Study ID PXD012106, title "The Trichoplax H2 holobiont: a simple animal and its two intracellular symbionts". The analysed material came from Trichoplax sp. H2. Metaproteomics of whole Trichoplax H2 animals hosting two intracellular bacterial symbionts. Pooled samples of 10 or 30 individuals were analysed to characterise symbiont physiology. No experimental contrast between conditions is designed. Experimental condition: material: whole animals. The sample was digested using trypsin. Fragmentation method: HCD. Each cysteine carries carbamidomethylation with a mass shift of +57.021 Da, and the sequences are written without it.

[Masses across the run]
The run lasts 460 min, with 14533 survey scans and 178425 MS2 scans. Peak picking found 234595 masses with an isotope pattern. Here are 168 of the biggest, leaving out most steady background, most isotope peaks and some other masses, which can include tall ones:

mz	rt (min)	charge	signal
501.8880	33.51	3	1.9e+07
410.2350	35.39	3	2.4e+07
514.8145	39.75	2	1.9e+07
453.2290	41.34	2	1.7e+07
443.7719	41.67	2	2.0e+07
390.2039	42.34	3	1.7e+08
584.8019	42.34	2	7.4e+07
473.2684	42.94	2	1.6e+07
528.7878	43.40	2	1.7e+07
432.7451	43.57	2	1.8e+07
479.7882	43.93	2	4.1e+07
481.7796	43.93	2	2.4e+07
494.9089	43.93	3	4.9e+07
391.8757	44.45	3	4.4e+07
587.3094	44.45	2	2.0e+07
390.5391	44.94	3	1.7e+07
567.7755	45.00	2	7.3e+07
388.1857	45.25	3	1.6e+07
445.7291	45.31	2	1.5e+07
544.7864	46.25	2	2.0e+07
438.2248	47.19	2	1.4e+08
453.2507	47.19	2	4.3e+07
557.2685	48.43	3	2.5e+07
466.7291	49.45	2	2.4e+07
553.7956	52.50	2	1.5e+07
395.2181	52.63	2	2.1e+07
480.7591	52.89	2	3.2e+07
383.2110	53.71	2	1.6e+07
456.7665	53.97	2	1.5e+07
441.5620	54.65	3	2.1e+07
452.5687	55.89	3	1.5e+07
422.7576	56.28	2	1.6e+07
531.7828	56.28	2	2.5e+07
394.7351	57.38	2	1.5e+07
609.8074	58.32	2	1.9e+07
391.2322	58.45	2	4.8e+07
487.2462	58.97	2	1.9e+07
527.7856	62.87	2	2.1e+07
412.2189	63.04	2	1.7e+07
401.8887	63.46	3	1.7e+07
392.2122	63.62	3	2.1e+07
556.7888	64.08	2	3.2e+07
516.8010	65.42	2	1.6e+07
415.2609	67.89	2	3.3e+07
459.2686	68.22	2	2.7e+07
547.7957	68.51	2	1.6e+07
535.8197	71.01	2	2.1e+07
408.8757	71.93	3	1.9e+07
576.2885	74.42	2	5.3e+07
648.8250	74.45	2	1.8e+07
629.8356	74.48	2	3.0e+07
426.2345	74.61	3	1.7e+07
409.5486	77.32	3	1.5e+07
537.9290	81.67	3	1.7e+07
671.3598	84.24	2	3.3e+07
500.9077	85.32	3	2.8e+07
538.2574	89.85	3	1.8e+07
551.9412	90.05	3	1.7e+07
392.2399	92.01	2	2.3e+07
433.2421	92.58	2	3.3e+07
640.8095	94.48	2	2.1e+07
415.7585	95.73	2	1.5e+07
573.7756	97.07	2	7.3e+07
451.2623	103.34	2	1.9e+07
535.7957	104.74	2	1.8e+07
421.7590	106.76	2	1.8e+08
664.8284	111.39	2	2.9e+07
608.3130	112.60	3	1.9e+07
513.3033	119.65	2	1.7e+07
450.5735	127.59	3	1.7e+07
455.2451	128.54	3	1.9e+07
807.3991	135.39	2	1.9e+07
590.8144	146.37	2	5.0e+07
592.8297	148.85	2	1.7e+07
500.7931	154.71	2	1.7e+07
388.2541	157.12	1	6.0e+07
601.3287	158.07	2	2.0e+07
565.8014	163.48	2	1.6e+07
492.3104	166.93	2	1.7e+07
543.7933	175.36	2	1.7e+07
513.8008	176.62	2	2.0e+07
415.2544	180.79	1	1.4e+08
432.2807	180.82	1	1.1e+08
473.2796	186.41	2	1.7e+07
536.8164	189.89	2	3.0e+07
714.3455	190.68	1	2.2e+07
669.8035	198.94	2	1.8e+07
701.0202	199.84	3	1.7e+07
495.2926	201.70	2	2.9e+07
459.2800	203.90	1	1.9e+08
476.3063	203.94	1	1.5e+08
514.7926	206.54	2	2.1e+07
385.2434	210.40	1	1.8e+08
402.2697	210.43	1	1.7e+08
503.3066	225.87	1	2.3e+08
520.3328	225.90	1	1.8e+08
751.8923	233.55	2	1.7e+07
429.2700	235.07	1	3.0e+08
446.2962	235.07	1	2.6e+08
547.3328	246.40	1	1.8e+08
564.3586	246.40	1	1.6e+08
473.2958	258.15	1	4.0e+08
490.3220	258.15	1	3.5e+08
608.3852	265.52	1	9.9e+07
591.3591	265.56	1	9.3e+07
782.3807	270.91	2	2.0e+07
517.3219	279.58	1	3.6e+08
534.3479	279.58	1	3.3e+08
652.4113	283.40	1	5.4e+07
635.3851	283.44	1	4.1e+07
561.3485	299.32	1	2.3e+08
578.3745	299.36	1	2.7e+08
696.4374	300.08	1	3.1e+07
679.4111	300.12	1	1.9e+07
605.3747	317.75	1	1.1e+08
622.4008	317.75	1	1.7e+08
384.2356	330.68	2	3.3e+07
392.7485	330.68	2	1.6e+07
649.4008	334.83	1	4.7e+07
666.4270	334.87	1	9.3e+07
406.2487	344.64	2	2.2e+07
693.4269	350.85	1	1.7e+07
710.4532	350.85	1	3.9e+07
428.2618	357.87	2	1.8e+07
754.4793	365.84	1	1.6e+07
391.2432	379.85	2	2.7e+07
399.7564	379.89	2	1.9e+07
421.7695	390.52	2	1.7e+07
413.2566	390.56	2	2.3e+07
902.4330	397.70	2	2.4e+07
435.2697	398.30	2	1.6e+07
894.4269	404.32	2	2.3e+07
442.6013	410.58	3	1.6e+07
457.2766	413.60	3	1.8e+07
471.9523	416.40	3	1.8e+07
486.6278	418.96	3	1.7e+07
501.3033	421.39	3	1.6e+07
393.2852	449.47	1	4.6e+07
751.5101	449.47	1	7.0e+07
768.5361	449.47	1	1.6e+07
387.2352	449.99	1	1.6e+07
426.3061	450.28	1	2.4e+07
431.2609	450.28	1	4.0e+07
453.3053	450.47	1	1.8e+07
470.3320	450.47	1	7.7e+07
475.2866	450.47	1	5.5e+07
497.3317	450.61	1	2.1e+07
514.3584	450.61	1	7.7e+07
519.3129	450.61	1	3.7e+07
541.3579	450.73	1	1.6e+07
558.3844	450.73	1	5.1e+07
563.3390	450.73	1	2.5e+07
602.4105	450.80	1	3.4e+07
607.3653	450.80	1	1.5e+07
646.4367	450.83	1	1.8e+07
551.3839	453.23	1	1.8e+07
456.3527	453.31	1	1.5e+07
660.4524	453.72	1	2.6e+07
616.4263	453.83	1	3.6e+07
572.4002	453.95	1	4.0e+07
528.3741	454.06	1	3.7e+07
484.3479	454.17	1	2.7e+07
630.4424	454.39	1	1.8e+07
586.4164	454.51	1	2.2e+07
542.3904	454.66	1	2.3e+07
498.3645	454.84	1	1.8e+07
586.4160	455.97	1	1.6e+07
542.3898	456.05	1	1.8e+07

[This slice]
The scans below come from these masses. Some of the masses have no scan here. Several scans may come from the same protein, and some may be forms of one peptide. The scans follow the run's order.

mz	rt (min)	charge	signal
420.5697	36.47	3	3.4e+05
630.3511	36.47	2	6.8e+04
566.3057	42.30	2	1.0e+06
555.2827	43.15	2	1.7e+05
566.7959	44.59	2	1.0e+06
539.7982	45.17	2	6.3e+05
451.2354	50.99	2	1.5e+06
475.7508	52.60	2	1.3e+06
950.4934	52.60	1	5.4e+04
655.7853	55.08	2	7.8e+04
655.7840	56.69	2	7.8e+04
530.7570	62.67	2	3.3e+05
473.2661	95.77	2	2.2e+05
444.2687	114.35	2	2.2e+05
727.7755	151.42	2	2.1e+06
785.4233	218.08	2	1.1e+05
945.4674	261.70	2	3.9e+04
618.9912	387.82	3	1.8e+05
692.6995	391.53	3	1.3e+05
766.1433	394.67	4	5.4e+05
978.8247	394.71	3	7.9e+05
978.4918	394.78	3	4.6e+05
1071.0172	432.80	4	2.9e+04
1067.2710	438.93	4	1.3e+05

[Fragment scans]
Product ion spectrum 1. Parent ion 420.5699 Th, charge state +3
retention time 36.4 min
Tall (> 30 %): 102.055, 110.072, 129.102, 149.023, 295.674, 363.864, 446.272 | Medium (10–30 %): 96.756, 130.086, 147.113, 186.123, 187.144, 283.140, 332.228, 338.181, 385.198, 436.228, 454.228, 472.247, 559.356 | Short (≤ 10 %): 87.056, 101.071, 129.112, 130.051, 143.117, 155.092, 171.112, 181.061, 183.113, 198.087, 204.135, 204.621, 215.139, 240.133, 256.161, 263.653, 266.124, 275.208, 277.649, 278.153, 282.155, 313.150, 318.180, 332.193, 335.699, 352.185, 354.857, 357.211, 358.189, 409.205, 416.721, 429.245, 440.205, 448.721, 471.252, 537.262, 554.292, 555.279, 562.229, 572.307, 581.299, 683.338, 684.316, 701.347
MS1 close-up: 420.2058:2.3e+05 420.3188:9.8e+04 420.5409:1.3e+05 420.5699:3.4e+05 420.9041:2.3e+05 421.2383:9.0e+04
Putative peptide: KLDNTEINGKK
Match probability: 0.99
Assigned peaks:
* 87.06 = imm(N)
* 102.06 = imm(E)
* 129.10 = y1-H2O
* 130.09 = y1-NH3
* 147.11 = y1
* 275.21 = y2
* 277.65 = b5-H2O++
* 332.23 = y3
* 335.70 = y6-H2O++
* 357.21 = b3
* 429.25 = y4-NH3
* 446.27 = y4
* 454.23 = b4-NH3
* 471.25 = b4
* 554.29 = b5-H2O
* 555.28 = b5-NH3
* 559.36 = y5
* 572.31 = b5
* 683.34 = b6-H2O
* 684.32 = b6-NH3
* 701.35 = b6

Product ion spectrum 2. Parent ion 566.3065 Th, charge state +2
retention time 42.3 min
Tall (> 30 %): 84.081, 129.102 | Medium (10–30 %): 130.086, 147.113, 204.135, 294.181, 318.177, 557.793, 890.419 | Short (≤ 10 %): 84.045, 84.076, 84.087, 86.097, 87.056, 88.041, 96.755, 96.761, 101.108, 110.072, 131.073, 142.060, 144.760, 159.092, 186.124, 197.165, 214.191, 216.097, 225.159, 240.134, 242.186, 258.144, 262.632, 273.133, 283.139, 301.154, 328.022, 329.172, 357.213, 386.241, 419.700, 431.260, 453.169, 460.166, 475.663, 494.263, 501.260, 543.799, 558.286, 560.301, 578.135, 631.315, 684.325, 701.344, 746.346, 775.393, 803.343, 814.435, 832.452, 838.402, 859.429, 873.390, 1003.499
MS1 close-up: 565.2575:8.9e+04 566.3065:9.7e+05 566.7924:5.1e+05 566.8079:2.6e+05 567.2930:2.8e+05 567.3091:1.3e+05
Relative to scan 1, the neutral mass is about 128.09 Da lighter. Recurring here: scan 1's b3, b6 and y1. Shifted by that mass: that scan's y3 to 204.14 (y2 here), y4 to 318.18 (y3 here), y5 to 431.26 (y4 here).
Putative peptide: KLDNTEINGK
Match probability: 0.99
Assigned peaks:
* 84.05 = imm(E-H2O)
* 84.08 = imm(K-NH3)
* 86.10 = imm(L/I)
* 87.06 = imm(N)
* 88.04 = imm(D)
* 101.11 = a1
* 129.10 = y1-H2O
* 130.09 = y1-NH3
* 147.11 = y1
* 186.12 = y2-H2O
* 204.14 = y2
* 214.19 = a2
* 225.16 = b2-NH3
* 242.19 = b2
* 301.15 = y3-NH3
* 318.18 = y3
* 357.21 = b3
* 431.26 = y4
* 460.17 = internal-DNTE
* 557.79 = p-NH3++
* 560.30 = y5
* 684.33 = b6-NH3
* 701.34 = b6
* 775.39 = y7
* 814.44 = b7
* 873.39 = y8-NH3
* 890.42 = y8
* 1003.50 = y9

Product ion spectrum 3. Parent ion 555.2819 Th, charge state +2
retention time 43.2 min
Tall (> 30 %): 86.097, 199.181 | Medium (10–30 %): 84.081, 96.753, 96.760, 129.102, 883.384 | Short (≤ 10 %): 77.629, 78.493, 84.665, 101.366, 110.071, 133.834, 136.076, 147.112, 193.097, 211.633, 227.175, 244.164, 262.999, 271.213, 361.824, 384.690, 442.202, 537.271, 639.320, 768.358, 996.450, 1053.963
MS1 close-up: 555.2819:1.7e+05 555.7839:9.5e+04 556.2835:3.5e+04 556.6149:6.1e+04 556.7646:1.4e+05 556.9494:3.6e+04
Putative peptide: ILDEGNHSPK
Match probability: 0.99
Assigned peaks:
* 84.08 = imm(K-NH3)
* 86.10 = imm(L/I)
* 110.07 = imm(H)
* 129.10 = y1-H2O
* 147.11 = y1
* 199.18 = a2
* 227.18 = b2
* 244.16 = y2
* 384.69 = y7++
* 442.20 = y8++
* 639.32 = y6
* 768.36 = y7
* 883.38 = y8

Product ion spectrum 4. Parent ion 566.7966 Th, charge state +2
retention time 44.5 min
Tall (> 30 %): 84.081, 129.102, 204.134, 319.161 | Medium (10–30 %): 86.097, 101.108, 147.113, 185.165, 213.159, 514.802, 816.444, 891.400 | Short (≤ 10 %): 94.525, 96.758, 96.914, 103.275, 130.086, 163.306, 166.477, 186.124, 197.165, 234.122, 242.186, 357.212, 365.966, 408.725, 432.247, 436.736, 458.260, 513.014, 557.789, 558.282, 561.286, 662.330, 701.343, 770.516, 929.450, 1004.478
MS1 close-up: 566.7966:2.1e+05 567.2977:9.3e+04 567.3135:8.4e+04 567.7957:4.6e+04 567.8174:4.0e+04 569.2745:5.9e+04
Relative to scan 2, this peptide measures about 0.98 Da heavier. Shared peaks include scan 2's b2, b3, b6, y1 and y2. Moved by the same mass: that scan's y3 to 319.16, y4 to 432.25, y5 to 561.29, y8 to 891.40, y9 to 1004.48.
Putative peptide: KLDNTEIN[Deamidated]GK
Match probability: 0.99
Assigned peaks:
* 84.08 = imm(K-NH3)
* 86.10 = imm(L/I)
* 101.11 = a1
* 129.10 = y1-H2O
* 130.09 = y1-NH3
* 147.11 = y1
* 186.12 = y2-H2O
* 204.13 = y2
* 242.19 = b2
* 319.16 = y3
* 357.21 = b3
* 432.25 = y4
* 557.79 = p-H2O++
* 558.28 = p-NH3++
* 561.29 = y5
* 662.33 = y6
* 701.34 = b6
* 891.40 = y8
* 929.45 = b8
* 1004.48 = y9

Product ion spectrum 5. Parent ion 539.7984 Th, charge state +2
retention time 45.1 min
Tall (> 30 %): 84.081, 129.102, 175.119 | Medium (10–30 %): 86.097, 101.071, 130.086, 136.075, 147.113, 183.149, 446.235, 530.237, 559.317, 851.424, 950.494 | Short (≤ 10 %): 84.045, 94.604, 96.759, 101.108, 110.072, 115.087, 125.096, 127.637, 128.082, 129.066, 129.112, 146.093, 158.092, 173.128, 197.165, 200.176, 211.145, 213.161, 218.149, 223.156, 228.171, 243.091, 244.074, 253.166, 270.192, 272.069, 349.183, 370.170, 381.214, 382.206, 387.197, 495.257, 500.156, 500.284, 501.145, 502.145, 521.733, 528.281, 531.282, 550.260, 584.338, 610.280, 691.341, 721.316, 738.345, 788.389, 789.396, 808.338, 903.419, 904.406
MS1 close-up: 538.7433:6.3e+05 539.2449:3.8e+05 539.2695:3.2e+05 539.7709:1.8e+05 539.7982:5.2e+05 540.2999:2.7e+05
Putative peptide: KVLQDNYAK
Match probability: 0.99
Assigned peaks:
* 84.05 = imm(Q-NH3)
* 84.08 = imm(K-NH3)
* 86.10 = imm(L/I)
* 101.07 = imm(Q)
* 101.11 = a1
* 129.10 = y1-H2O
* 130.09 = y1-NH3
* 136.08 = imm(Y)
* 147.11 = y1
* 200.18 = a2
* 211.15 = b2-NH3
* 218.15 = y2
* 228.17 = b2
* 381.21 = y3
* 495.26 = y4
* 531.28 = p-NH3++
* 584.34 = b5
* 610.28 = y5
* 721.32 = y6-NH3
* 738.35 = y6
* 851.42 = y7
* 950.49 = y8
Looks chimeric with: QCNDLPSSR (2+), giving y1 175.12, y3 349.18, y4 446.24, y5 559.32, y7 788.39

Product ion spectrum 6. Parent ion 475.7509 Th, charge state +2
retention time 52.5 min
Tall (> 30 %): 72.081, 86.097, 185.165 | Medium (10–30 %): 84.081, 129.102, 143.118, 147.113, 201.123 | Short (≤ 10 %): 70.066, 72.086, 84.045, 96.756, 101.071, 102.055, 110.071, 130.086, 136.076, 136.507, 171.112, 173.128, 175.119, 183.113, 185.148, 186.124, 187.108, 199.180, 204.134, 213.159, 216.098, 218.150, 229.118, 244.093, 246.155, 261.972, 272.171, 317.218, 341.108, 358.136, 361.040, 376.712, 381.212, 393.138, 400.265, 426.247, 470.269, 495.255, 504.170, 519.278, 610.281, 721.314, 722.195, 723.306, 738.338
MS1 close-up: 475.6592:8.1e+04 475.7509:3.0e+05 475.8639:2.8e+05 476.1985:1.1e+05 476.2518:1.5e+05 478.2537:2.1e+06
Compared with scan 5, the neutral mass is about 128.10 Da lighter. The peaks in common include scan 5's y1, y2, y3, y4, y5 and y6.
Putative peptide: VLQDNYAK
Match probability: 0.99
Assigned peaks:
* 72.08 = imm(V)
* 84.05 = imm(Q-NH3)
* 84.08 = imm(K-NH3)
* 86.10 = imm(L/I)
* 101.07 = imm(Q)
* 129.10 = y1-H2O
* 130.09 = y1-NH3
* 136.08 = imm(Y)
* 147.11 = y1
* 185.17 = a2
* 201.12 = y2-NH3
* 213.16 = b2
* 216.10 = internal-QD-CO
* 218.15 = y2
* 244.09 = internal-QD
* 358.14 = internal-QDN
* 381.21 = y3
* 393.14 = internal-DNY
* 495.26 = y4
* 610.28 = y5
* 721.31 = y6-NH3
* 738.34 = y6

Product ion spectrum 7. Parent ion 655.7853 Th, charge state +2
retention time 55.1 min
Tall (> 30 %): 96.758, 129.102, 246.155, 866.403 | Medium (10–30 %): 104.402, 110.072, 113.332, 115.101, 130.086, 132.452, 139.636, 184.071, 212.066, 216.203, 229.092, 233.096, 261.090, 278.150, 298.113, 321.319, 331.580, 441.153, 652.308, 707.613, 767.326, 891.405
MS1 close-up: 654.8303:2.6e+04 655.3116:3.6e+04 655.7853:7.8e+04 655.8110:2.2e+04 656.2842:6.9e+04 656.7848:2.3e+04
Putative peptide: NNSEVDYQDAR
Match probability: 0.99
Assigned peaks:
* 212.07 = b2-NH3
* 229.09 = b2
* 246.16 = y2
* 298.11 = b3-H2O
* 652.31 = y5
* 767.33 = y6
* 866.40 = y7

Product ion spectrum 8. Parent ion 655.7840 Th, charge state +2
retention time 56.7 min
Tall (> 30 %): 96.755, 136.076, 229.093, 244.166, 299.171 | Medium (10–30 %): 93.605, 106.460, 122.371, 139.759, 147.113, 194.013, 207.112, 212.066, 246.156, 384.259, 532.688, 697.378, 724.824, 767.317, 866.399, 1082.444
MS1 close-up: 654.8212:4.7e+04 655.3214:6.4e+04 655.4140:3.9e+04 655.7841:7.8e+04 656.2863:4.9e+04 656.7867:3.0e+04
The same precursor as scan 7, but 2 min later. Recurring here: that scan's b2, y2, y6 and y7.
Putative peptide: NNSEVDYQDAR
Match probability: 0.90
Assigned peaks:
* 136.08 = imm(Y)
* 212.07 = b2-NH3
* 229.09 = b2
* 246.16 = y2
* 767.32 = y6
* 866.40 = y7

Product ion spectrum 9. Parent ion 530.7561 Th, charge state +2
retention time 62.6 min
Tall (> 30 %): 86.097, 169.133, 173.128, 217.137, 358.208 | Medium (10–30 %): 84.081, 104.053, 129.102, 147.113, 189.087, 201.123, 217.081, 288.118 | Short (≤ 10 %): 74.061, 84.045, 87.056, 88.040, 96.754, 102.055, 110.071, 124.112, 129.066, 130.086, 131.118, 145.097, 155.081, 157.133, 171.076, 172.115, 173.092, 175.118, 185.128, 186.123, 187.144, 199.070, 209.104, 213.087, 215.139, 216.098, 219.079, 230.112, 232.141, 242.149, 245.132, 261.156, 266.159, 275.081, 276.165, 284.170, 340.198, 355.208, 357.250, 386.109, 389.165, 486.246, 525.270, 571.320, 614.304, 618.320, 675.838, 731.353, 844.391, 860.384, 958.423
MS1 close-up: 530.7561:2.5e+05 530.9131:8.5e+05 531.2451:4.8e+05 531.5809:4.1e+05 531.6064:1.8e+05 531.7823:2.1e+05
Putative peptide: SLECNVPGGK
Match probability: 0.99
Assigned peaks:
* 84.05 = imm(E-H2O)
* 84.08 = imm(K-NH3)
* 86.10 = imm(L/I)
* 87.06 = imm(N)
* 102.06 = imm(E)
* 129.10 = y1-H2O
* 130.09 = y1-NH3
* 147.11 = y1
* 155.08 = internal-PG
* 173.13 = a2
* 186.12 = y2-H2O
* 201.12 = b2
* 261.16 = y3
* 275.08 = internal-CN
* 340.20 = y4-H2O
* 358.21 = y4
* 571.32 = y6
* 731.35 = y7

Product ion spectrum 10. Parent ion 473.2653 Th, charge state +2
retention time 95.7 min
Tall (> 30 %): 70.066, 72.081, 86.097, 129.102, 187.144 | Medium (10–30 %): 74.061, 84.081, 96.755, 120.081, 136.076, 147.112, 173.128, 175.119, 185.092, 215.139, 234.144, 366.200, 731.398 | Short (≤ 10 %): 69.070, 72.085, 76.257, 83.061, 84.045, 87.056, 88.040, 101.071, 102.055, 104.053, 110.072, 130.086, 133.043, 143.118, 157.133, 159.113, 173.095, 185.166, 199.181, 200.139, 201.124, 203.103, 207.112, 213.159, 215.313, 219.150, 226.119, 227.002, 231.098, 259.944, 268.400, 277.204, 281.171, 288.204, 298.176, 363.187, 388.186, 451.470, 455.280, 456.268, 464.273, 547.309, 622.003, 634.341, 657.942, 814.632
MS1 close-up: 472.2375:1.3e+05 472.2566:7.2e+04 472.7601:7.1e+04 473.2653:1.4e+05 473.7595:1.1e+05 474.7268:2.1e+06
Putative peptide: TIPSIATDK
Match probability: 0.98
Assigned peaks:
* 70.07 = imm(P)
* 74.06 = a1
* 84.08 = imm(K-NH3)
* 86.10 = imm(L/I)
* 88.04 = imm(D)
* 129.10 = y1-H2O
* 130.09 = y1-NH3
* 147.11 = y1
* 173.13 = internal-SI-CO
* 185.09 = internal-PS
* 187.14 = a2
* 201.12 = internal-SI
* 215.14 = b2
* 298.18 = internal-IPS
* 363.19 = y3
* 366.20 = y7++
* 547.31 = y5
* 634.34 = y6
* 731.40 = y7

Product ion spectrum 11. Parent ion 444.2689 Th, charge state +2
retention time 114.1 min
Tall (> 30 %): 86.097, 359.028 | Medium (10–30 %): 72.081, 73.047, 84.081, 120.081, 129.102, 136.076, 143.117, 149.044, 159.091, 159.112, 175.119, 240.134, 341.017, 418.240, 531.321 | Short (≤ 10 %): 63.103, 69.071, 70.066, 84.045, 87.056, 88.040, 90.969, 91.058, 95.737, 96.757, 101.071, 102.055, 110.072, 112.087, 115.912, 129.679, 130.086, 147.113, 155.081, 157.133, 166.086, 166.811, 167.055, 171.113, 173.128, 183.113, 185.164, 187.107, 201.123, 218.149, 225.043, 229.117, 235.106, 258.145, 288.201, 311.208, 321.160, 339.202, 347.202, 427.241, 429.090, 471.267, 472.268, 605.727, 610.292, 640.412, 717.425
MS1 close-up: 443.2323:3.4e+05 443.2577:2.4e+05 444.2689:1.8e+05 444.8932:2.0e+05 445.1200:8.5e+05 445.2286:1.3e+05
Putative peptide: GLSVIATAR
Match probability: 0.99
Assigned peaks:
* 72.08 = imm(V)
* 86.10 = imm(L/I)
* 112.09 = imm(R-NH3)
* 143.12 = a2
* 171.11 = b2
* 175.12 = y1
* 240.13 = b3-H2O
* 258.15 = b3
* 339.20 = b4-H2O
* 347.20 = y3
* 418.24 = y4
* 531.32 = y5
* 717.43 = y7

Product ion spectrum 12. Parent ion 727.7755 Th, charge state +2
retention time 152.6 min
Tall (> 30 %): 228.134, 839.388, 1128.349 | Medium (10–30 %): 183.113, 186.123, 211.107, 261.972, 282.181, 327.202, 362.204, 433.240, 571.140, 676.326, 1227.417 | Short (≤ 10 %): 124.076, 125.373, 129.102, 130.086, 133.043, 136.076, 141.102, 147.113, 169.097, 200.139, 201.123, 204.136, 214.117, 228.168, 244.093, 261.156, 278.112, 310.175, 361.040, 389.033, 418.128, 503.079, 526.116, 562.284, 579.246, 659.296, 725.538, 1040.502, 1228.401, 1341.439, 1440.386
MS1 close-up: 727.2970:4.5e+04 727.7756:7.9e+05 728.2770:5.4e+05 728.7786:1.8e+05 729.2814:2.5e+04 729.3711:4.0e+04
Putative peptide: none found

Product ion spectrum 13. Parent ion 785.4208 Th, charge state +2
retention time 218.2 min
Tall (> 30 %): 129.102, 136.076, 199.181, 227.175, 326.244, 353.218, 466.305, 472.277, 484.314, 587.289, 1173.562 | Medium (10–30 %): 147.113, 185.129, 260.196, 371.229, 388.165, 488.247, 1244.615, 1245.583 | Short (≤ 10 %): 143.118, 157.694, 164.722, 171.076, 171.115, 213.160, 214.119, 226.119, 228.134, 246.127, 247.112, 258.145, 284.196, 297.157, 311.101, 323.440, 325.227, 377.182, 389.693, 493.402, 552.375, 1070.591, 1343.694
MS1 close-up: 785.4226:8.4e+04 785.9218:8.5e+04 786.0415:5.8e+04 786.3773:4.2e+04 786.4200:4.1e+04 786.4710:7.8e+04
Putative peptide: LLVAPQELSDEDIK
Match probability: 0.90
Assigned peaks:
* 129.10 = y1-H2O
* 143.12 = internal-VA-CO
* 147.11 = y1
* 171.12 = internal-VA
* 199.18 = a2
* 213.16 = internal-LV
* 226.12 = internal-PQ
* 227.18 = b2
* 260.20 = y2
* 284.20 = internal-LVA
* 297.16 = internal-APQ
* 326.24 = b3
* 587.29 = y10++
* 1173.56 = y10
* 1244.62 = y11

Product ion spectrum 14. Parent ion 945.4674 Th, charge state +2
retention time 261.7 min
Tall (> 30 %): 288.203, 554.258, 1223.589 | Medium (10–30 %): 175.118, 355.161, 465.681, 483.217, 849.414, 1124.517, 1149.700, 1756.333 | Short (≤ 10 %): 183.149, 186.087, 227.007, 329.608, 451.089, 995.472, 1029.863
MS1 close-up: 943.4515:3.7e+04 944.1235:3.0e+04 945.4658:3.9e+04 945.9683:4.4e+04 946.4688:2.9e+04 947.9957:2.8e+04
Putative peptide: [Gln->pyro-Glu]-QSVGQAIVEFDSKDDLR
Match probability: 0.99
Assigned peaks:
* 175.12 = y1
* 186.09 = internal-GQ
* 288.20 = y2
* 355.16 = b4
* 483.22 = b5
* 554.26 = b6
* 849.41 = b16-H2O++
* 995.47 = y8
* 1124.52 = y9
* 1223.59 = y10

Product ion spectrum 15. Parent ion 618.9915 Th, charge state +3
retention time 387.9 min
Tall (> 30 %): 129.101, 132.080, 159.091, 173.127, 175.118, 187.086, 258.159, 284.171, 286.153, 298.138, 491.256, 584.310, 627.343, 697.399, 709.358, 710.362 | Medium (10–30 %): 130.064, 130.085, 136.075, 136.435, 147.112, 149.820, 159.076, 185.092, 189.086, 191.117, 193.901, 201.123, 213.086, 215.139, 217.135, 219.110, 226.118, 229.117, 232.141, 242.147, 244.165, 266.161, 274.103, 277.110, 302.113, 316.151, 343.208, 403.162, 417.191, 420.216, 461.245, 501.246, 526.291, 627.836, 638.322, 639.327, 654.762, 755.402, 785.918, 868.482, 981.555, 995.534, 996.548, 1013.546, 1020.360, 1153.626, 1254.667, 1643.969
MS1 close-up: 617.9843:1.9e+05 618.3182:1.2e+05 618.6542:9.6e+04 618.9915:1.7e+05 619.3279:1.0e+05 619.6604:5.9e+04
Putative peptide: VWDTVTGDLLQTLEHK
Match probability: 0.99
Assigned peaks:
* 129.10 = y1-H2O
* 130.09 = y1-NH3
* 147.11 = y1
* 159.09 = imm(W)
* 258.16 = a2
* 266.16 = y2-H2O
* 274.10 = internal-TGD
* 284.17 = y2
* 286.15 = b2
* 298.14 = internal-DTV-H2O
* 316.15 = internal-DTV
* 403.16 = internal-WDT
* 526.29 = y4
* 627.34 = y5
* 627.84 = y11++
* 755.40 = y6
* 868.48 = y7
* 981.56 = y8
* 1153.63 = y10
* 1254.67 = y11
Looks chimeric with: RDAAGLILDSMAFASTGR (3+), giving y1 175.12, y2 232.14, y4 420.22, y5 491.26, b6 584.31, y6 638.32, b7 697.40, y7 709.36

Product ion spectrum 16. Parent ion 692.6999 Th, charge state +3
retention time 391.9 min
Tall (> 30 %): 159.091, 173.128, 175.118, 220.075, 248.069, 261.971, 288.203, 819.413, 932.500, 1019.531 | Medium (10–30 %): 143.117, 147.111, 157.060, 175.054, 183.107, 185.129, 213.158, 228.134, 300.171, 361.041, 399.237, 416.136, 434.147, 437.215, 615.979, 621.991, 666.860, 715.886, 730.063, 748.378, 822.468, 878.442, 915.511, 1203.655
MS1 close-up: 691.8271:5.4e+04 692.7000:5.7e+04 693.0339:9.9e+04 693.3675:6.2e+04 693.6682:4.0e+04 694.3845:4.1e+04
Putative peptide: CSWLVVQALSIASEEQKK
Match probability: 0.99
Assigned peaks:
* 147.11 = y1
* 159.09 = imm(W)
* 185.13 = internal-AL
* 213.16 = internal-LV
* 220.08 = a2
* 228.13 = internal-VQ
* 248.07 = b2
* 300.17 = internal-WL
* 399.24 = internal-WLV
* 416.14 = b3-H2O
* 434.15 = b3
* 715.89 = y13++
* 748.38 = y6
* 819.41 = y7
* 932.50 = y8
* 1019.53 = y9
* 1203.66 = y11

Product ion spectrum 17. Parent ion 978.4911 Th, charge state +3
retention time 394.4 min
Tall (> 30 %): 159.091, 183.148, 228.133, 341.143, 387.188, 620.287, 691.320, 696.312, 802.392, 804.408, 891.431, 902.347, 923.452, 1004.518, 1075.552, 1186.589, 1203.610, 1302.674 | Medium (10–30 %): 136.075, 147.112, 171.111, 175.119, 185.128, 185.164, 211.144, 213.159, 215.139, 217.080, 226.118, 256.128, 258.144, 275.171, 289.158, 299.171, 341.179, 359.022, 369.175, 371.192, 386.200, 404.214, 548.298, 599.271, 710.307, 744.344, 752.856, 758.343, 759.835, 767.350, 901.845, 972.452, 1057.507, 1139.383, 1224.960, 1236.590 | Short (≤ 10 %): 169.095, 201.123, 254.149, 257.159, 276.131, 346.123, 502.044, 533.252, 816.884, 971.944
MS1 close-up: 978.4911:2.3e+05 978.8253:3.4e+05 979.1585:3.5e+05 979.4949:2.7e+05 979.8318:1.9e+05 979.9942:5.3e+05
Putative peptide: IGTDIEDNKCSWLVVQALSIASEEQK
Match probability: 0.99
Assigned peaks:
* 147.11 = y1
* 159.09 = imm(W)
* 171.11 = b2
* 185.13 = internal-AL
* 185.16 = internal-LV-CO
* 201.12 = internal-LS
* 213.16 = internal-LV
* 217.08 = internal-TD
* 228.13 = internal-VQ
* 254.15 = b3-H2O
* 257.16 = y2-H2O
* 258.14 = y2-NH3
* 275.17 = y2
* 299.17 = internal-VQA
* 346.12 = internal-SEE
* 369.18 = b4-H2O
* 386.20 = y3-H2O
* 387.19 = b4
* 404.21 = y3
* 533.25 = y4
* 620.29 = y5
* 691.32 = y6
* 710.31 = b12++
* 744.34 = b7
* 758.34 = b13-NH3++
* 804.41 = y7
* 891.43 = y8
* 1004.52 = y9
* 1075.55 = y10
* 1186.59 = y11-NH3
* 1203.61 = y11
* 1302.67 = y12

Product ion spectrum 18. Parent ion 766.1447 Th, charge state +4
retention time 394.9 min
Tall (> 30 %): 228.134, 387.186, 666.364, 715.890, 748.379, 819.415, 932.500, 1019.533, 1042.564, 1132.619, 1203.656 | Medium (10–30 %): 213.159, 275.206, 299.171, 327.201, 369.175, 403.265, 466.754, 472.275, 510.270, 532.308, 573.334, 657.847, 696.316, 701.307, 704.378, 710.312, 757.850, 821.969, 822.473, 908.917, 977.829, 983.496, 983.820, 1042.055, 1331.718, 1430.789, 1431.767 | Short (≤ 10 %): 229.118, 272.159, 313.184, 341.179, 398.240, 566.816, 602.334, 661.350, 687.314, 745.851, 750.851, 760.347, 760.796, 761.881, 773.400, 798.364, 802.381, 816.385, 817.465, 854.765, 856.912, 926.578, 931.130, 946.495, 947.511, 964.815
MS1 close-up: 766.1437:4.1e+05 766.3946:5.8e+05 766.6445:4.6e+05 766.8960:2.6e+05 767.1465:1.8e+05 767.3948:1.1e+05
Relative to scan 17, the neutral mass is about 128.10 Da heavier. The peaks in common include scan 17's b4 and b12++. Shifted by that mass: that scan's y1 to 275.21 (y2 here), y2 to 403.27 (y3 here), y3 to 532.31 (y4 here), y4 to 661.35 (y5 here), y5 to 748.38 (y6 here).
Putative peptide: IGTDIEDNKCSWLVVQALSIASEEQKK
Match probability: 0.99
Assigned peaks:
* 213.16 = internal-LV
* 228.13 = internal-VQ
* 229.12 = internal-DI
* 272.16 = b3
* 275.21 = y2
* 299.17 = internal-VQA
* 313.18 = internal-QAL
* 327.20 = internal-VVQ
* 369.18 = b4-H2O
* 387.19 = b4
* 398.24 = internal-VVQA
* 403.27 = y3
* 466.75 = y8++
* 510.27 = y9++
* 532.31 = y4
* 566.82 = y10++
* 602.33 = y11++
* 657.85 = y12-NH3++
* 661.35 = y5
* 666.36 = y12++
* 701.31 = b12-H2O++
* 710.31 = b12++
* 715.89 = y13++
* 748.38 = y6
* 757.85 = b13-H2O++
* 761.88 = p-NH3++++
* 773.40 = y20+++
* 802.38 = y7-NH3
* 816.39 = b14++
* 819.42 = y7
* 821.97 = y15++
* 822.47 = y15++ 13C
* 854.77 = y22+++
* 856.91 = b15-H2O++
* 932.50 = y8
* 983.50 = y26+++
* 1019.53 = y9
* 1132.62 = y10
* 1203.66 = y11
* 1331.72 = y12
* 1430.79 = y13

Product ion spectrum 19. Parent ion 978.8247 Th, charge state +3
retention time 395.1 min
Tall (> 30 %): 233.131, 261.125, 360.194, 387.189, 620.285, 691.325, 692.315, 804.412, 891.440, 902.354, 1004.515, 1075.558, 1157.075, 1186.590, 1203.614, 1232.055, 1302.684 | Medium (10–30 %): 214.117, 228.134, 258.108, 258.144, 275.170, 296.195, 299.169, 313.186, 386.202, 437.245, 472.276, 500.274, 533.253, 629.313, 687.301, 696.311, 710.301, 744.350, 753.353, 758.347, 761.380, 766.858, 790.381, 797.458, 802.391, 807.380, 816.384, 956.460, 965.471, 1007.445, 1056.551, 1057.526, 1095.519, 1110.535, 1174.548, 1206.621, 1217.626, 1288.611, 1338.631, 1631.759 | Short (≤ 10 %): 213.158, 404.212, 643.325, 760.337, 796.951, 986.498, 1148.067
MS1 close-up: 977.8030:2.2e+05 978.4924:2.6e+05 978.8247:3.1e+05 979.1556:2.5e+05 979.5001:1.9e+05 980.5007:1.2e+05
Putative peptide: IGTDIEDNKCSWLVVQALSIASEEQK selected as M+1
Match probability: 0.99
Assigned peaks:
* 213.16 = internal-LV
* 228.13 = internal-VQ
* 258.11 = internal-EQ
* 258.14 = y2-NH3
* 275.17 = y2
* 299.17 = internal-VQA
* 313.19 = internal-QAL
* 386.20 = y3-H2O
* 387.19 = b4
* 404.21 = y3
* 472.28 = a5
* 500.27 = b5
* 533.25 = y4
* 620.29 = y5
* 629.31 = b6
* 643.33 = y12-NH3++
* 691.33 = y6
* 710.30 = b12++
* 744.35 = b7
* 758.35 = b13-NH3++
* 766.86 = b13++
* 804.41 = y7
* 807.38 = b14-H2O++
* 816.38 = b14++
* 891.44 = y8
* 956.46 = b17-H2O++
* 965.47 = b17++
* 1004.52 = y9
* 1075.56 = y10
* 1186.59 = y11-NH3
* 1203.61 = y11
* 1302.68 = y12
* 1631.76 = b14

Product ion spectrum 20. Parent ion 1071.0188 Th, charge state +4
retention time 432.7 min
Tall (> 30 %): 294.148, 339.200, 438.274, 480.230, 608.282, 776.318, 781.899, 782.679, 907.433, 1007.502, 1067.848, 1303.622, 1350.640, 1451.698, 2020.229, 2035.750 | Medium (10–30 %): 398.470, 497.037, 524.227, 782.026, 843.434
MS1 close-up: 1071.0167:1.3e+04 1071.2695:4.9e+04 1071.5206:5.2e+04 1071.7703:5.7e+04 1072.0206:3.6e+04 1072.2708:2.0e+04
Putative peptide: LGDNDATLFDQLFPQLVTELTEDGLANDQTVDAIQWM[Oxidation]K
Match probability: 0.60
Competing matches: something else, 0.40
Assigned peaks:
* 294.15 = y2
* 339.20 = internal-PQL
* 438.27 = internal-PQLV
* 480.23 = y3
* 608.28 = y4
* 843.43 = y7-CH4SO
* 907.43 = y7
* 1303.62 = b12
* 1350.64 = y11

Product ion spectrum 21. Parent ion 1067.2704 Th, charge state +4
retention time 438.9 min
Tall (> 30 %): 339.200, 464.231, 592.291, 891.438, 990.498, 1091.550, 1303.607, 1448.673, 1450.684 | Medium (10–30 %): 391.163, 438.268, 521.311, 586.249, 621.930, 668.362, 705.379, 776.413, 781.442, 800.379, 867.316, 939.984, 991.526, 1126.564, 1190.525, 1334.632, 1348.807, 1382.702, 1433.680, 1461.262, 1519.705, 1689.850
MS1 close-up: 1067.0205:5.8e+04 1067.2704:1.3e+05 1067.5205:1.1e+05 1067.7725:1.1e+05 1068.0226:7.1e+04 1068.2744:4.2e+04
Putative peptide: LGDNDATLFDQLFPQLVTELTEDGLANDQTVDAIQWMK selected as M+1
Match probability: 0.90
Assigned peaks:
* 339.20 = internal-PQL
* 391.16 = internal-FDQ
* 438.27 = internal-PQLV
* 464.23 = y3
* 586.25 = b6
* 592.29 = y4
* 668.36 = internal-PQLVTE
* 705.38 = y5
* 776.41 = y6
* 800.38 = b8
* 891.44 = y7
* 990.50 = y8
* 1091.55 = y9
* 1190.53 = b11
* 1303.61 = b12
* 1334.63 = y11
* 1433.68 = b13-NH3
* 1448.67 = y12
* 1450.68 = b13
* 1519.71 = y13
* 1689.85 = y15

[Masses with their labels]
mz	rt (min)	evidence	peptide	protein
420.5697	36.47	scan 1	KLDNTEINGKK	RRM domain-containing protein (B3S0L3)
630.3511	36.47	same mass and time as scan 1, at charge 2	KLDNTEINGKK	RRM domain-containing protein (B3S0L3)
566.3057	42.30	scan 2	KLDNTEINGK	RRM domain-containing protein (B3S0L3)
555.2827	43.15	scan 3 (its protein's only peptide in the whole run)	ILDEGNHSPK	GP-PDE domain-containing protein (B3RNJ0) (rests on one peptide)
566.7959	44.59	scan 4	KLDNTEIN[Deamidated]GK	RRM domain-containing protein (B3S0L3)
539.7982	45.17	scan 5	KVLQDNYAK	Farnesyl pyrophosphate synthase (B3S8W6)
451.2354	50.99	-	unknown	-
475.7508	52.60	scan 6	VLQDNYAK	Farnesyl pyrophosphate synthase (B3S8W6)
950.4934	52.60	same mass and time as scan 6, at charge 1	VLQDNYAK	Farnesyl pyrophosphate synthase (B3S8W6)
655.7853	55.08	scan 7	NNSEVDYQDAR	Farnesyl pyrophosphate synthase (B3S8W6)
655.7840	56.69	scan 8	NNSEVDYQDAR	Farnesyl pyrophosphate synthase (B3S8W6)
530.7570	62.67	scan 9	SLECNVPGGK	Farnesyl pyrophosphate synthase (B3S8W6)
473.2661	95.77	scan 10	TIPSIATDK	Serine-threonine kinase receptor-associated protein (B3RSZ8)
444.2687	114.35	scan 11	GLSVIATAR	Farnesyl pyrophosphate synthase (B3S8W6)
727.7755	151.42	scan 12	unknown	-
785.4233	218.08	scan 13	LLVAPQELSDEDIK	Farnesyl pyrophosphate synthase (B3S8W6)
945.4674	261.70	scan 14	[Gln->pyro-Glu]-QSVGQAIVEFDSKDDLR	RRM domain-containing protein (B3S0L3)
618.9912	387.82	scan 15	VWDTVTGDLLQTLEHK	Serine-threonine kinase receptor-associated protein (B3RSZ8)
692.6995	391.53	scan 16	CSWLVVQALSIASEEQKK	Farnesyl pyrophosphate synthase (B3S8W6)
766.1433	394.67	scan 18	IGTDIEDNKCSWLVVQALSIASEEQKK	Farnesyl pyrophosphate synthase (B3S8W6)
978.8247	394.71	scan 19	IGTDIEDNKCSWLVVQALSIASEEQK selected as M+1	Farnesyl pyrophosphate synthase (B3S8W6)
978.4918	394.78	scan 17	IGTDIEDNKCSWLVVQALSIASEEQK	Farnesyl pyrophosphate synthase (B3S8W6)
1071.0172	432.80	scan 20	LGDNDATLFDQLFPQLVTELTEDGLANDQTVDAIQWM[Oxidation]K (uncertain)	Farnesyl pyrophosphate synthase (B3S8W6), if the peptide is right
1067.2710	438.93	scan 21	LGDNDATLFDQLFPQLVTELTEDGLANDQTVDAIQWMK selected as M+1	Farnesyl pyrophosphate synthase (B3S8W6)

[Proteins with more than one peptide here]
- Scans 1, 2, 4 and 14: 3 peptides of RRM domain-containing protein (TRIADDRAFT_63986, B3S0L3, Trichoplax adhaerens). These scans cover residues 150-166 and 171-181 of its 263 residues.
- Scans 5, 6, 7, 8, 9, 11, 13, 16, 17, 18, 19 and 21: 10 peptides of Farnesyl pyrophosphate synthase (TRIADDRAFT_31406, B3S8W6, Trichoplax adhaerens). These scans cover residues 9-46, 48-57, 61-83, 218-228 and 257-291 of its 352 residues. Scan 20 may belong here too.
- Scans 10 and 15: 2 peptides of Serine-threonine kinase receptor-associated protein (TRIADDRAFT_22326, B3RSZ8, Trichoplax adhaerens). These scans cover residues 86-101 and 313-321 of its 321 residues.